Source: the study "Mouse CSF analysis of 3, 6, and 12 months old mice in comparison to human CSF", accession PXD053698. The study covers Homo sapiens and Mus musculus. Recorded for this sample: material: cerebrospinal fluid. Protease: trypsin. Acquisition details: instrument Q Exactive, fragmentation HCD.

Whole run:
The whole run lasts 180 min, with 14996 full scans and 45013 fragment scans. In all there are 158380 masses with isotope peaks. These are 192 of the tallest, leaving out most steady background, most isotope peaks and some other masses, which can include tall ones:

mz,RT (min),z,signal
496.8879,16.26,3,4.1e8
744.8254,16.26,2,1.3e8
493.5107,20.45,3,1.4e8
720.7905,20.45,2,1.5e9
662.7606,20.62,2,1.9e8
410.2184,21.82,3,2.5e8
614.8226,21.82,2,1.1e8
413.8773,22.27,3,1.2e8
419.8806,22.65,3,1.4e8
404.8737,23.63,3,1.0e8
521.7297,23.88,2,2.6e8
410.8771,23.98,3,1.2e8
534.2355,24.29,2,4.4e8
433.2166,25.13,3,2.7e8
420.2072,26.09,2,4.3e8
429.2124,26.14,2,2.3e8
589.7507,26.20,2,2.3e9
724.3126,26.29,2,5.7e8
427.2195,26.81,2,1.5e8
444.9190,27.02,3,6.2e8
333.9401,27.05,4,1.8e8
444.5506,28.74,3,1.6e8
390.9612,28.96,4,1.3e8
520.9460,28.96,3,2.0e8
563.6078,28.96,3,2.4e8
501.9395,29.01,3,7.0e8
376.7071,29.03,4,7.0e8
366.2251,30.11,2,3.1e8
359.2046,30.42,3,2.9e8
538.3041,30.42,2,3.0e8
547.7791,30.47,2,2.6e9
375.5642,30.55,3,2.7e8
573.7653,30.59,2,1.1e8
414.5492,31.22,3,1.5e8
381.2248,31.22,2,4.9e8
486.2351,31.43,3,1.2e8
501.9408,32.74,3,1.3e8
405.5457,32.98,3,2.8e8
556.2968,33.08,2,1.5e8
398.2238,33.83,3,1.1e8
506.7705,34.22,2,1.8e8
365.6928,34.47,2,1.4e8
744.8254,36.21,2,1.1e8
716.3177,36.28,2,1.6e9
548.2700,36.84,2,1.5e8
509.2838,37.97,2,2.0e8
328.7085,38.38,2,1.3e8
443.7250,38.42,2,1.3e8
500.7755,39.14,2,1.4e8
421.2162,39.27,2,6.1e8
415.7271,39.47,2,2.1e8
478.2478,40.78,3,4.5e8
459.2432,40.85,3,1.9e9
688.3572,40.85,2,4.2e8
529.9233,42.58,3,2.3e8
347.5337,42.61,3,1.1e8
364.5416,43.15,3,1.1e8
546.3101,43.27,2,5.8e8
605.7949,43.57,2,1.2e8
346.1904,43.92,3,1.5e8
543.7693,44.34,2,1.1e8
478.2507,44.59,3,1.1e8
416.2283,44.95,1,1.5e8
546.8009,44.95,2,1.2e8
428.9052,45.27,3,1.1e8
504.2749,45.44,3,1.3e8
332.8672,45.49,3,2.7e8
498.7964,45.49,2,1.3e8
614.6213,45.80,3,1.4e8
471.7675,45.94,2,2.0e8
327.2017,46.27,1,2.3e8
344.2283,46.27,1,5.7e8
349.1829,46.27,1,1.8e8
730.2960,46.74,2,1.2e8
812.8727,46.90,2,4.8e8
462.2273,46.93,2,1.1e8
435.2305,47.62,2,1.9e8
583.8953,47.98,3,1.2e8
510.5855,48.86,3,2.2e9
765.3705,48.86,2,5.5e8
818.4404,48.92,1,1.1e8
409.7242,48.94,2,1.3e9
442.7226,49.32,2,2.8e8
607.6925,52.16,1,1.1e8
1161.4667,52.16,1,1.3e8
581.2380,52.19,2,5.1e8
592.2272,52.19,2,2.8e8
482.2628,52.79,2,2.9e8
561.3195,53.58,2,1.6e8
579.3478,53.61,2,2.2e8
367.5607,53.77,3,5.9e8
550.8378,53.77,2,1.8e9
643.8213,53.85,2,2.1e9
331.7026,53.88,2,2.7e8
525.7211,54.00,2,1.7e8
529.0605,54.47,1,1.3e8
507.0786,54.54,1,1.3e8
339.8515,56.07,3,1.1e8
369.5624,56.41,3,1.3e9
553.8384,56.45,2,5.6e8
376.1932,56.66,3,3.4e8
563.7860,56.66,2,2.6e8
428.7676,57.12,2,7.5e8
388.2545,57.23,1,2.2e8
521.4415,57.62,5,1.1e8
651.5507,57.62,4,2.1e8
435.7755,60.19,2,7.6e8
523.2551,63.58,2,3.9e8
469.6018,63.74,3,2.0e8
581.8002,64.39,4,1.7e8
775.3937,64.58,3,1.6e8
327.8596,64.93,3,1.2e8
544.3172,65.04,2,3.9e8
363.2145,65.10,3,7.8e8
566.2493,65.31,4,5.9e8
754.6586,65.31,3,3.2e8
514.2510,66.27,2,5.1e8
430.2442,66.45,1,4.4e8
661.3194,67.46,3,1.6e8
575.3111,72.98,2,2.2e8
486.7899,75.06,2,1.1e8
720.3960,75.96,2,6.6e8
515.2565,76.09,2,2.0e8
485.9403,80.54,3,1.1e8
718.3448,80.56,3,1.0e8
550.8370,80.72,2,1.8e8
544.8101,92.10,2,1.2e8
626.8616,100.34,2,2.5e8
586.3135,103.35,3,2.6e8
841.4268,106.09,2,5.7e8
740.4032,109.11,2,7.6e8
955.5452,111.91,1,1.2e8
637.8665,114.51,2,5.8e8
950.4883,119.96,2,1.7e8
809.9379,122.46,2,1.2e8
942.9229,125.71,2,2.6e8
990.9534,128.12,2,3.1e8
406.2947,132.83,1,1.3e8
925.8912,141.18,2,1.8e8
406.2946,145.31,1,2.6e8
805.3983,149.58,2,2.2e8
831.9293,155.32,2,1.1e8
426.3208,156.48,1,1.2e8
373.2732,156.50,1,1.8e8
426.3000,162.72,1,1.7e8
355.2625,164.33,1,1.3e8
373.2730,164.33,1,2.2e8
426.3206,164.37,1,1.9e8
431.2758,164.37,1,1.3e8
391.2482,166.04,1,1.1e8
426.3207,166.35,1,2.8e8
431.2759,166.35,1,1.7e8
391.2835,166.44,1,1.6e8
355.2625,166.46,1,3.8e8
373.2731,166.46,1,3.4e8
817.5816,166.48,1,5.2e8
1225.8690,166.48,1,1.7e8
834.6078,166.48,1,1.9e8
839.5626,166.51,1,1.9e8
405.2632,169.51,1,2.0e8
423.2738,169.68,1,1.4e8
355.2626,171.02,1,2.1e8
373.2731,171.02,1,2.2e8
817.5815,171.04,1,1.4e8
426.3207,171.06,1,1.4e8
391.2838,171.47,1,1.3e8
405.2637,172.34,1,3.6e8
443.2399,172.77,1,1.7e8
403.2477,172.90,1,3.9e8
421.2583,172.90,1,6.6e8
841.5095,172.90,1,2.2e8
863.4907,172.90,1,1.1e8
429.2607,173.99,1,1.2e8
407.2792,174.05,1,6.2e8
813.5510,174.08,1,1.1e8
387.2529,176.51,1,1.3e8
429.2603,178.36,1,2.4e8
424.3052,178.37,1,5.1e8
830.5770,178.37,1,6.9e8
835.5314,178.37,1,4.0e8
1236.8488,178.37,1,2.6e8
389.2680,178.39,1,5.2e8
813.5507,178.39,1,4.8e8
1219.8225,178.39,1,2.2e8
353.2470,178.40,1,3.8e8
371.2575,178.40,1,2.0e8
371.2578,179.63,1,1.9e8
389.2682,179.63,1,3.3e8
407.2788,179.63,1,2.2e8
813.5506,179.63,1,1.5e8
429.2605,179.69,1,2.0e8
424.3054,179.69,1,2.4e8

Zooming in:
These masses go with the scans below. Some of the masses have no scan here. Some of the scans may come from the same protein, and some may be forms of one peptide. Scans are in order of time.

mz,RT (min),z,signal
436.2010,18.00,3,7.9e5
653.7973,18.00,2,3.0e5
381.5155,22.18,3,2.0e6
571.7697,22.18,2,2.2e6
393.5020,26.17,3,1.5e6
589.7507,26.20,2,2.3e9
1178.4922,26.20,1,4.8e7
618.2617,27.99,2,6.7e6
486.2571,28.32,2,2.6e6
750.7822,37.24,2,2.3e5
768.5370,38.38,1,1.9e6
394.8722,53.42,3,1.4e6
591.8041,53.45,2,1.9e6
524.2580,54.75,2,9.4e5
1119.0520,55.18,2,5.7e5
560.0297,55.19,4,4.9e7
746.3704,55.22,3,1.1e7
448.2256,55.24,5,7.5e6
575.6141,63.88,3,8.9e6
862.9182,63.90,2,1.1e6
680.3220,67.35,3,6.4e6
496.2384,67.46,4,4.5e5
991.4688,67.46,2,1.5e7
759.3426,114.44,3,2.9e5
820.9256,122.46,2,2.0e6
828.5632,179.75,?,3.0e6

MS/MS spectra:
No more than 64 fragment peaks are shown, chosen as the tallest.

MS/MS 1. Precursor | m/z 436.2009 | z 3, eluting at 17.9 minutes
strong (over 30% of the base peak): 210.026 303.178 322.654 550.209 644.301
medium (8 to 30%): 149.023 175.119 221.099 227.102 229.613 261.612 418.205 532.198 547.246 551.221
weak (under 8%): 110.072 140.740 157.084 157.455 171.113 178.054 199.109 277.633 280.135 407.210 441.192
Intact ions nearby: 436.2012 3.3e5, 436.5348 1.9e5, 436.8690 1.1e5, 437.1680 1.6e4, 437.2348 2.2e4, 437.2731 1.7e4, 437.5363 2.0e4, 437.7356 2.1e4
Best candidate: KC[+57.0215]C[+57.0215]TLPEDQR 0.99
From: Albumin (Alb, P07724)
Interpreted peaks: 175.12 [y1] | 199.11 [int PE-28] | 227.10 [int PE] | 303.18 [y2] | 322.65 [y5(2+)] | 418.21 [y3] | 532.20 [b4-18] | 547.25 [y4] | 550.21 [b4] | 644.30 [y5]

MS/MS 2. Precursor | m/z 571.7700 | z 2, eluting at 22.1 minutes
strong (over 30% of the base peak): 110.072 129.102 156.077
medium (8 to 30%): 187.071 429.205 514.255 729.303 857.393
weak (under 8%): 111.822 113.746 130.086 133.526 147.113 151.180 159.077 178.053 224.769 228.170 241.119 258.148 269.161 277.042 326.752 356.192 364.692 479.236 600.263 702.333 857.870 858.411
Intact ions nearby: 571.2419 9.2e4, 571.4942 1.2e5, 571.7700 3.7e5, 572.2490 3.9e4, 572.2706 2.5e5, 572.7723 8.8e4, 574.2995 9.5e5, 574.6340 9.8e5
Best candidate: DAVKEEDSLH 0.99
From: Pregnancy zone protein (Pzp, Q61838)
Interpreted peaks: 110.07 [Imm-H] | 156.08 [y1] | 159.08 [a2] | 187.07 [b2] | 228.17 [int VK] | 258.15 [a3] | 269.16 [y2] | 356.19 [y3] | 429.21 [y7(2+)] | 514.26 [y9(2+)] | 600.26 [y5] | 729.30 [y6] | 857.39 [y7]

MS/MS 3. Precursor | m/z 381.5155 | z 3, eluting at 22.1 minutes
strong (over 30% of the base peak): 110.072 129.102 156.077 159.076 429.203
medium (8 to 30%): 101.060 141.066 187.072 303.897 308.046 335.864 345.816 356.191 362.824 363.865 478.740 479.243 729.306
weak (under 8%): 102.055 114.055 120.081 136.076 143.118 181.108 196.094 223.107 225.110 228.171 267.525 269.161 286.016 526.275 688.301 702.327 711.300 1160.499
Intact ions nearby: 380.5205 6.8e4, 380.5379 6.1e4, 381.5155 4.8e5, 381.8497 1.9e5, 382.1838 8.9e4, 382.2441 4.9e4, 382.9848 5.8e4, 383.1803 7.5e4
The same neutral mass as scan 2, in a different charge state and at about the same time. Recurring here: that scan's b2, y1, y2, y3, y6 and y7(2+).
Best candidate: DAVKEEDSLH 0.99
From: Pregnancy zone protein (Pzp, Q61838)
Interpreted peaks: 102.06 [Imm-E] | 110.07 [Imm-H] | 156.08 [y1] | 159.08 [a2] | 187.07 [b2] | 228.17 [int VK] | 269.16 [y2] | 356.19 [y3] | 429.20 [y7(2+)] | 478.74 [y8(2+)] | 711.30 [y6-18] | 729.31 [y6]

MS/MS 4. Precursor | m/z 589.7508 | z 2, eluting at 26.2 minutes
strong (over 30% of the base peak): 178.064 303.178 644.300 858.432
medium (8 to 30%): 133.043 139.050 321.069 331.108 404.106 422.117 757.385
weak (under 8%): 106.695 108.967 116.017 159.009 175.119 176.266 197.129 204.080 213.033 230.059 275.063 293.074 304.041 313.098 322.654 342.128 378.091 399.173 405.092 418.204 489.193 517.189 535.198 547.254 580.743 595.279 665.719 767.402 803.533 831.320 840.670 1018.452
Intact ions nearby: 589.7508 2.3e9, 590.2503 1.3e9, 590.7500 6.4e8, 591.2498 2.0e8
Compared with scan 1, this peptide measures about 128.09 Da lighter. Shared peaks include scan 1's y1, y2, y3, y5 and y5(2+). Shifted by that mass: scan 1's b4 to 422.12 (b3 here).
Best candidate: C[+57.0215]C[+57.0215]TLPEDQR 0.99
From: Albumin (Alb, P07724)
Interpreted peaks: 133.04 [a1] | 175.12 [y1] | 293.07 [a2] | 303.18 [y2] | 321.07 [b2] | 322.65 [y5(2+)] | 342.13 [int PED] | 404.11 [b3-18] | 418.20 [y3] | 422.12 [b3] | 517.19 [b4-18] | 535.20 [b4] | 580.74 [parent-18(2+)] | 644.30 [y5] | 757.39 [y6] | 858.43 [y7]

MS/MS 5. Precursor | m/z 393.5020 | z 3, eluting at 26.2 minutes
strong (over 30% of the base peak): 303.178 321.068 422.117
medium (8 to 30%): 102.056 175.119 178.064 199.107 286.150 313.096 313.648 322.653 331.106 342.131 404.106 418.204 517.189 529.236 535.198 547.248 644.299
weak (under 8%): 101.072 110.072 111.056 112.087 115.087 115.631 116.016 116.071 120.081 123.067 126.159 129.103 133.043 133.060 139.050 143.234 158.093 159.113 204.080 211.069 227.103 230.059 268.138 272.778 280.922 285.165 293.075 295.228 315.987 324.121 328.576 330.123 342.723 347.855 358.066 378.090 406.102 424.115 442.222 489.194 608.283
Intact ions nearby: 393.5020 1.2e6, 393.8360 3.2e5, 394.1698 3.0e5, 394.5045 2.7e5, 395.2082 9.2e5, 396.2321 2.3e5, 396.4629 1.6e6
Same neutral mass as scan 4, in a different charge state and at about the same time. The peaks in common include that scan's b2, b3, b4, y1, y2, y3, y5 and y5(2+).
Best candidate: C[+57.0215]C[+57.0215]TLPEDQR 0.99
From: Albumin (Alb, P07724)
Interpreted peaks: 101.07 [Imm-Q] | 102.06 [Imm-E] | 112.09 [Imm-R-17] | 133.04 [a1] | 158.09 [y1-17] | 175.12 [y1] | 199.11 [int PE-28] | 227.10 [int PE] | 285.17 [y2-18] | 286.15 [y2-17] | 293.08 [a2] | 303.18 [y2] | 313.65 [y5-18(2+)] | 321.07 [b2] | 322.65 [y5(2+)] | 324.12 [int PED-18] | 342.13 [int PED] | 404.11 [b3-18] | 418.20 [y3] | 422.12 [b3] | 517.19 [b4-18] | 529.24 [y4-18] | 535.20 [b4] | 547.25 [y4] | 644.30 [y5]

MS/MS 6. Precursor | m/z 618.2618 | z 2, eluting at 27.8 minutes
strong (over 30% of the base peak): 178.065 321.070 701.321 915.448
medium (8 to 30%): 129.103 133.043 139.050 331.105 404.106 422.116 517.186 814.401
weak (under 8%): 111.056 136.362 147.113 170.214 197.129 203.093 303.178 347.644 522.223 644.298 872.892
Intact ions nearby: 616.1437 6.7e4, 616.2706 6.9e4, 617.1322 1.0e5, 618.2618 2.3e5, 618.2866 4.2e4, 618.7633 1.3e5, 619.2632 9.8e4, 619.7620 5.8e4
Best candidate: C[+57.0215]C[+57.0215]TLPE[+57.0215]DQR 0.50; else C[+57.0215]C[+57.0215]TLPED[+57.0215]QR 0.25; else other 0.25
From: Albumin (Alb, P07724), if the peptide is right
Interpreted peaks (top candidate): 133.04 [a1] | 303.18 [y2] | 321.07 [b2] | 404.11 [b3-18] | 422.12 [b3] | 517.19 [b4-18] | 701.32 [y5] | 814.40 [y6] | 915.45 [y7]

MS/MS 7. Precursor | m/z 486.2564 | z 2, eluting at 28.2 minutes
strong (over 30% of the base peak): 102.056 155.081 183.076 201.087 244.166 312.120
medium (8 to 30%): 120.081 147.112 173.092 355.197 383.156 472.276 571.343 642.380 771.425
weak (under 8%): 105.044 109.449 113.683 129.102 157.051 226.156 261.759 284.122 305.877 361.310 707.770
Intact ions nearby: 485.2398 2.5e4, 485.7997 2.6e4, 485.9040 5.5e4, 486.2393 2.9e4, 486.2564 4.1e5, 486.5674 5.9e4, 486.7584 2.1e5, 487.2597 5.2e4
Best candidate: EAEAVVEPK 0.99
From: Peptidyl-glycine alpha-amidating monooxygenase (Pam, P97467)
Interpreted peaks: 102.06 [a1] | 129.10 [y1-18] | 147.11 [y1] | 173.09 [a2] | 183.08 [b2-18] | 201.09 [b2] | 226.16 [y2-18] | 244.17 [y2] | 312.12 [b3-18] | 355.20 [y3-18] | 383.16 [b4-18] | 472.28 [y4] | 571.34 [y5] | 642.38 [y6] | 771.43 [y7]

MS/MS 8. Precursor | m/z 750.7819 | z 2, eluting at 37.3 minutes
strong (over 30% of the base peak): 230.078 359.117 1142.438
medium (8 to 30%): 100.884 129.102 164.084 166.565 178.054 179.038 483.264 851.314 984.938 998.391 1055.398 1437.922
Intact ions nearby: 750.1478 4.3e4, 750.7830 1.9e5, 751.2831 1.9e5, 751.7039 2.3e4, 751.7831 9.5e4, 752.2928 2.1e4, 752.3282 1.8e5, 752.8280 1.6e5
Best candidate: NDESGFMNDDDNK 0.90
From: Pro-MCH (Pmch, P56942)
Interpreted peaks: 129.10 [y1-18] | 230.08 [b2] | 359.12 [b3] | 851.31 [y7] | 998.39 [y8] | 1055.40 [y9] | 1142.44 [y10]

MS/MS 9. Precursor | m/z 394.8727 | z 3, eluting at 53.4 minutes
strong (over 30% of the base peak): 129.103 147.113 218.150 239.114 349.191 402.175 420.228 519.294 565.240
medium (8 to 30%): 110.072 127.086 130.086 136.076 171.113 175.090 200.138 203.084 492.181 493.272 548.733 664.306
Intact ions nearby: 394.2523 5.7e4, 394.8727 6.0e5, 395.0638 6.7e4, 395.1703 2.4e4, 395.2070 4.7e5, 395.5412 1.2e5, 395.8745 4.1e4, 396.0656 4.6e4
Best candidate: THYYVVAMAK 0.99
From: Inhibitor of carbonic anhydrase (Inhca, Q9DBD0)
Interpreted peaks: 110.07 [Imm-H] | 129.10 [y1-18] | 130.09 [y1-17] | 136.08 [Imm-Y] | 147.11 [y1] | 171.11 [int VA] | 175.09 [int AM-28] | 200.14 [y2-18] | 203.08 [int AM] | 218.15 [y2] | 239.11 [b2] | 349.19 [y3] | 402.18 [b3] | 420.23 [y4] | 519.29 [y5] | 565.24 [b4] | 664.31 [b5]

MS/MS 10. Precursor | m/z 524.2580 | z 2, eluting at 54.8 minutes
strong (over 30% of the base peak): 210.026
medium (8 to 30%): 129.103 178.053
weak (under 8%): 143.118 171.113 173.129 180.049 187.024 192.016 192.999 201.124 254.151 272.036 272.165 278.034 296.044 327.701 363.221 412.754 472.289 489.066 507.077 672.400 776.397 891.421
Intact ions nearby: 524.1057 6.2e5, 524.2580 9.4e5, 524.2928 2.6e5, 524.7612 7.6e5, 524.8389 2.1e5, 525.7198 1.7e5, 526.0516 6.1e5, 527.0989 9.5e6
Best candidate: VGNELC[+57.0215]EVK 0.60; else other 0.40
From: Exostosin-like 3 (EXTL3, O43909, Homo sapiens), if the peptide is right
Interpreted peaks: 129.10 [a2] | 891.42 [y7]

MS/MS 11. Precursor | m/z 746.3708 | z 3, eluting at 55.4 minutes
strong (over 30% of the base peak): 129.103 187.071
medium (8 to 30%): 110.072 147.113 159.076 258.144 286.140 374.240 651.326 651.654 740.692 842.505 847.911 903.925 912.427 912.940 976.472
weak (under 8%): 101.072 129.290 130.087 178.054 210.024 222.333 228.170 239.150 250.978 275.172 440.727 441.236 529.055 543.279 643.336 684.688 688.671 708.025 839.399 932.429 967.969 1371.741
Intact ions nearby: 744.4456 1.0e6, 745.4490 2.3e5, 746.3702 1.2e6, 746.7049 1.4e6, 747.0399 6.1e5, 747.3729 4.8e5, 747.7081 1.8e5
Best candidate: DAVKEEDSLHWQRPGDVQK 0.90
From: Pregnancy zone protein (Pzp, Q61838)
Interpreted peaks: 101.07 [Imm-Q] | 110.07 [Imm-H] | 129.10 [y1-18] | 130.09 [y1-17] | 147.11 [y1] | 159.08 [a2] | 187.07 [b2] | 228.17 [int VK] | 258.14 [a3] | 275.17 [y2] | 286.14 [b3] | 374.24 [y3] | 543.28 [b5] | 643.34 [y6] | 651.33 [y16(3+)] | 708.03 [y18(3+)] | 740.69 [parent-17(3+)] | 839.40 [y14-17(2+)] | 847.91 [y14(2+)] | 903.93 [y15-17(2+)] | 912.43 [y15(2+)] | 932.43 [b16(2+)] | 967.97 [y16-17(2+)] | 976.47 [y16(2+)]

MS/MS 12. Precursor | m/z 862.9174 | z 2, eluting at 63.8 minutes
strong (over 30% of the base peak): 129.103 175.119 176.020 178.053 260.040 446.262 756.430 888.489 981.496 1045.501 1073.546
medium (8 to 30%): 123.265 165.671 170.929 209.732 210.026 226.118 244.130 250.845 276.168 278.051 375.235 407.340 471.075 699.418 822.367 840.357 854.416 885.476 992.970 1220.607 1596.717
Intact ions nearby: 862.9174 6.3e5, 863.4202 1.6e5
Best candidate: KDTC[+57.0215]FSTEGPNLVTR 0.99
From: Albumin (Alb, P07724)
Interpreted peaks: 175.12 [y1] | 226.12 [b2-18] | 244.13 [b2] | 276.17 [y2] | 375.24 [y3] | 699.42 [y6] | 756.43 [y7] | 840.36 [b7] | 854.42 [parent-17(2+)] | 885.48 [y8] | 1073.55 [y10] | 1220.61 [y11] | 1596.72 [y14]

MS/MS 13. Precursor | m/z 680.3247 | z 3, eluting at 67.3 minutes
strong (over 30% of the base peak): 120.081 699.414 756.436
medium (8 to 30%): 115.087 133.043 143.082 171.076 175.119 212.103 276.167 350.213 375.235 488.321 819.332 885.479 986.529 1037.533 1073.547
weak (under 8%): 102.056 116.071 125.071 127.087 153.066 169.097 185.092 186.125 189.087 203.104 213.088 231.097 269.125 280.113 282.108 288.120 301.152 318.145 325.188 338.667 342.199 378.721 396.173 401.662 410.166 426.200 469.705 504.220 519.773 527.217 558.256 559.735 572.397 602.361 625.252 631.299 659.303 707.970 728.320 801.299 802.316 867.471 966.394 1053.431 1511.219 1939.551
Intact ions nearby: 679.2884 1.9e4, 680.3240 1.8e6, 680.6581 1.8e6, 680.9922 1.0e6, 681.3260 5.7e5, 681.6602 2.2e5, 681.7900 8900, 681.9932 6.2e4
Against scan 12, this peptide measures about 314.13 Da heavier. The peaks in common include that scan's y1, y2, y3, y6, y7, y8 and y10. Shifted by that mass: scan 12's b2 to 558.26 (b5 here).
Best candidate: AADK[+57.0215]DTC[+57.0215]FSTEGPNLVTR 0.50; else AAD[+57.0215]KDTC[+57.0215]FSTEGPNLVTR 0.15; else AADKD[+57.0215]TC[+57.0215]FSTEGPNLVTR 0.05; else other 0.30
From: Albumin (Alb, P07724), if the peptide is right
Interpreted peaks (top candidate): 102.06 [Imm-E] | 115.09 [a2] | 120.08 [Imm-F] | 125.07 [b2-18] | 133.04 [Imm-C(cam)] | 143.08 [b2] | 171.08 [int ST-18] | 175.12 [y1] | 189.09 [int ST] | 203.10 [int TE-28] | 212.10 [int PN] | 213.09 [int TE-18] | 231.10 [int TE] | 269.13 [int GPN] | 276.17 [y2] | 288.12 [int TEG] | 301.15 [int DK[+57.0215]] | 325.19 [int PNL] | 350.21 [y6(2+)] | 375.24 [y3] | 378.72 [y7(2+)] | 401.66 [b7-17(2+)] | 410.17 [b7(2+)] | 426.20 [b4-17] | 488.32 [y4] | 527.22 [b9(2+)] | 558.26 [b5] | 602.36 [y5] | 659.30 [b6] | 699.41 [y6] | 756.44 [y7] | 802.32 [b7-17] | 819.33 [b7] | 867.47 [y8-18] | 885.48 [y8] | 966.39 [b8] | 986.53 [y9] | 1053.43 [b9] | 1073.55 [y10]

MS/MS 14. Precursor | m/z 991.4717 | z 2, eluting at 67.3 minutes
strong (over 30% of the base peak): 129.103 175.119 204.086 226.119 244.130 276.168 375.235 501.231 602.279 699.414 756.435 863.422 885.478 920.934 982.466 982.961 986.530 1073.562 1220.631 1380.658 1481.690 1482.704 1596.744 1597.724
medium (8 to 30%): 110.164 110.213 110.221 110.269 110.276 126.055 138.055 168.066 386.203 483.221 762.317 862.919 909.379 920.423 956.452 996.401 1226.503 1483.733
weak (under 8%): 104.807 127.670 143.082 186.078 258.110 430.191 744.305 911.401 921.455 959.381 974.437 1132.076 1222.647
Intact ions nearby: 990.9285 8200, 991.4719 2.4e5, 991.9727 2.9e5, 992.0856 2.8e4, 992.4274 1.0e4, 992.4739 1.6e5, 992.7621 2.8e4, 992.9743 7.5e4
Against scan 12, this peptide measures about 257.11 Da heavier. Shared peaks include scan 12's y2, y3, y6, y7, y8, y10, y11 and y14. Moved by the same mass: that scan's b2 to 501.23 (b5 here).
Best candidate: AADKDTC[+57.0215]FSTEGPNLVTR 0.99
From: Albumin (Alb, P07724)
Interpreted peaks: 143.08 [b2] | 175.12 [y1] | 244.13 [int DK] | 258.11 [b3] | 276.17 [y2] | 375.24 [y3] | 386.20 [b4] | 430.19 [int ADKD] | 483.22 [b5-18] | 501.23 [b5] | 602.28 [b6] | 699.41 [y6] | 744.31 [b7-18] | 756.44 [y7] | 762.32 [b7] | 862.92 [y15(2+)] | 885.48 [y8] | 909.38 [b8] | 920.42 [y16(2+)] | 982.47 [parent-18(2+)] | 982.96 [parent-17(2+)] | 986.53 [y9] | 996.40 [b9] | 1073.56 [y10] | 1220.63 [y11] | 1226.50 [b11] | 1380.66 [y12] | 1481.69 [y13] | 1482.70 [y13 isotope] | 1596.74 [y14]

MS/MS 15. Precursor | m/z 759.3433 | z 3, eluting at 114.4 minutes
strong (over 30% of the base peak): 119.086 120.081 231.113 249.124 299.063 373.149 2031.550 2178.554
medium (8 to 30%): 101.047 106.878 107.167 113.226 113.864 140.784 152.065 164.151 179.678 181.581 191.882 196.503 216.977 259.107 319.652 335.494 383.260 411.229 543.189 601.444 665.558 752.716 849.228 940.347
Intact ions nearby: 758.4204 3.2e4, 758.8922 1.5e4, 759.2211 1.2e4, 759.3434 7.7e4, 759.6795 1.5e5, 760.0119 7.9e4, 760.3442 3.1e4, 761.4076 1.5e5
Best candidate: unknown

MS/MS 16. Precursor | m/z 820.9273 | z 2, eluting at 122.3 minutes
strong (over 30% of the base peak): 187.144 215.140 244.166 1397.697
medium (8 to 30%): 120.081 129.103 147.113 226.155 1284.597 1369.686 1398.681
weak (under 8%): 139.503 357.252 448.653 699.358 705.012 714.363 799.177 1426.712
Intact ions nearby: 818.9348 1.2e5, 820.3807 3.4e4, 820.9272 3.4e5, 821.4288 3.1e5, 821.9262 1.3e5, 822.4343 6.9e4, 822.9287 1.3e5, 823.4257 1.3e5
Best candidate: [+42.0106]-RMKGLAC[+57.0215]PC[+57.0215]PALPK 0.60; else other 0.40
From: RIKEN cDNA D630039A03 gene (D630039A03Rik, Q8K0M7), if the peptide is right
Interpreted peaks: 129.10 [y1-18] | 147.11 [y1] | 226.16 [y2-18] | 244.17 [y2] | 357.25 [y3] | 699.36 [b12(2+)] | 1284.60 [b11] | 1397.70 [b12]

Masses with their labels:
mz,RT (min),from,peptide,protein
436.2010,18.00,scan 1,KC[+57.0215]C[+57.0215]TLPEDQR,Alb
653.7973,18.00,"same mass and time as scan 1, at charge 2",KC[+57.0215]C[+57.0215]TLPEDQR,Alb
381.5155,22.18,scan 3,DAVKEEDSLH,Pzp
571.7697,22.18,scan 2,DAVKEEDSLH,Pzp
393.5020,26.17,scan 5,C[+57.0215]C[+57.0215]TLPEDQR,Alb
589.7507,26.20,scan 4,C[+57.0215]C[+57.0215]TLPEDQR,Alb
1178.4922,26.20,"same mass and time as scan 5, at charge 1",C[+57.0215]C[+57.0215]TLPEDQR,Alb
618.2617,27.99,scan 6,C[+57.0215]C[+57.0215]TLPE[+57.0215]DQR (only a guess),"Alb, if the peptide is right"
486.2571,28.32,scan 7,EAEAVVEPK,Pam
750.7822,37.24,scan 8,NDESGFMNDDDNK,Pmch
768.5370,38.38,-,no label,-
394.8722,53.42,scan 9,THYYVVAMAK,Inhca
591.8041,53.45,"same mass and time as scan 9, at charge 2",THYYVVAMAK,Inhca
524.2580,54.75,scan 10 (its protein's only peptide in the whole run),VGNELC[+57.0215]EVK (uncertain),"EXTL3, if the peptide is right (rests on one peptide)"
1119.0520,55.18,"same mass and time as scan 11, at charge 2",DAVKEEDSLHWQRPGDVQK,Pzp
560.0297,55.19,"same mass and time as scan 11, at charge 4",DAVKEEDSLHWQRPGDVQK,Pzp
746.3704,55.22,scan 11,DAVKEEDSLHWQRPGDVQK,Pzp
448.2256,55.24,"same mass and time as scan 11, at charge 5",DAVKEEDSLHWQRPGDVQK,Pzp
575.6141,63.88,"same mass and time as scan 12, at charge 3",KDTC[+57.0215]FSTEGPNLVTR,Alb
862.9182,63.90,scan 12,KDTC[+57.0215]FSTEGPNLVTR,Alb
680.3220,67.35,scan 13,AADK[+57.0215]DTC[+57.0215]FSTEGPNLVTR (uncertain),"Alb, if the peptide is right"
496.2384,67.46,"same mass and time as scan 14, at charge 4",AADKDTC[+57.0215]FSTEGPNLVTR,Alb
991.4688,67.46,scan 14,AADKDTC[+57.0215]FSTEGPNLVTR,Alb
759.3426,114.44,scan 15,no label,-
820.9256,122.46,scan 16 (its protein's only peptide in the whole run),[+42.0106]-RMKGLAC[+57.0215]PC[+57.0215]PALPK (uncertain),"RIKEN cDNA D630039A03 gene (Q8K0M7), if the peptide is right (rests on one peptide)"
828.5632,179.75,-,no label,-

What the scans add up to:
- Scans 1, 4, 5, 12 and 14: 4 peptides of Albumin (Alb, P07724). These scans cover residues 460-469 and 585-602 of its 608 residues. Scans 6 and 13 may belong here too.
- Scans 2, 3 and 11: 2 peptides of Pregnancy zone protein (Pzp, Q61838). These scans cover residues 1185-1203 of its 1495 residues.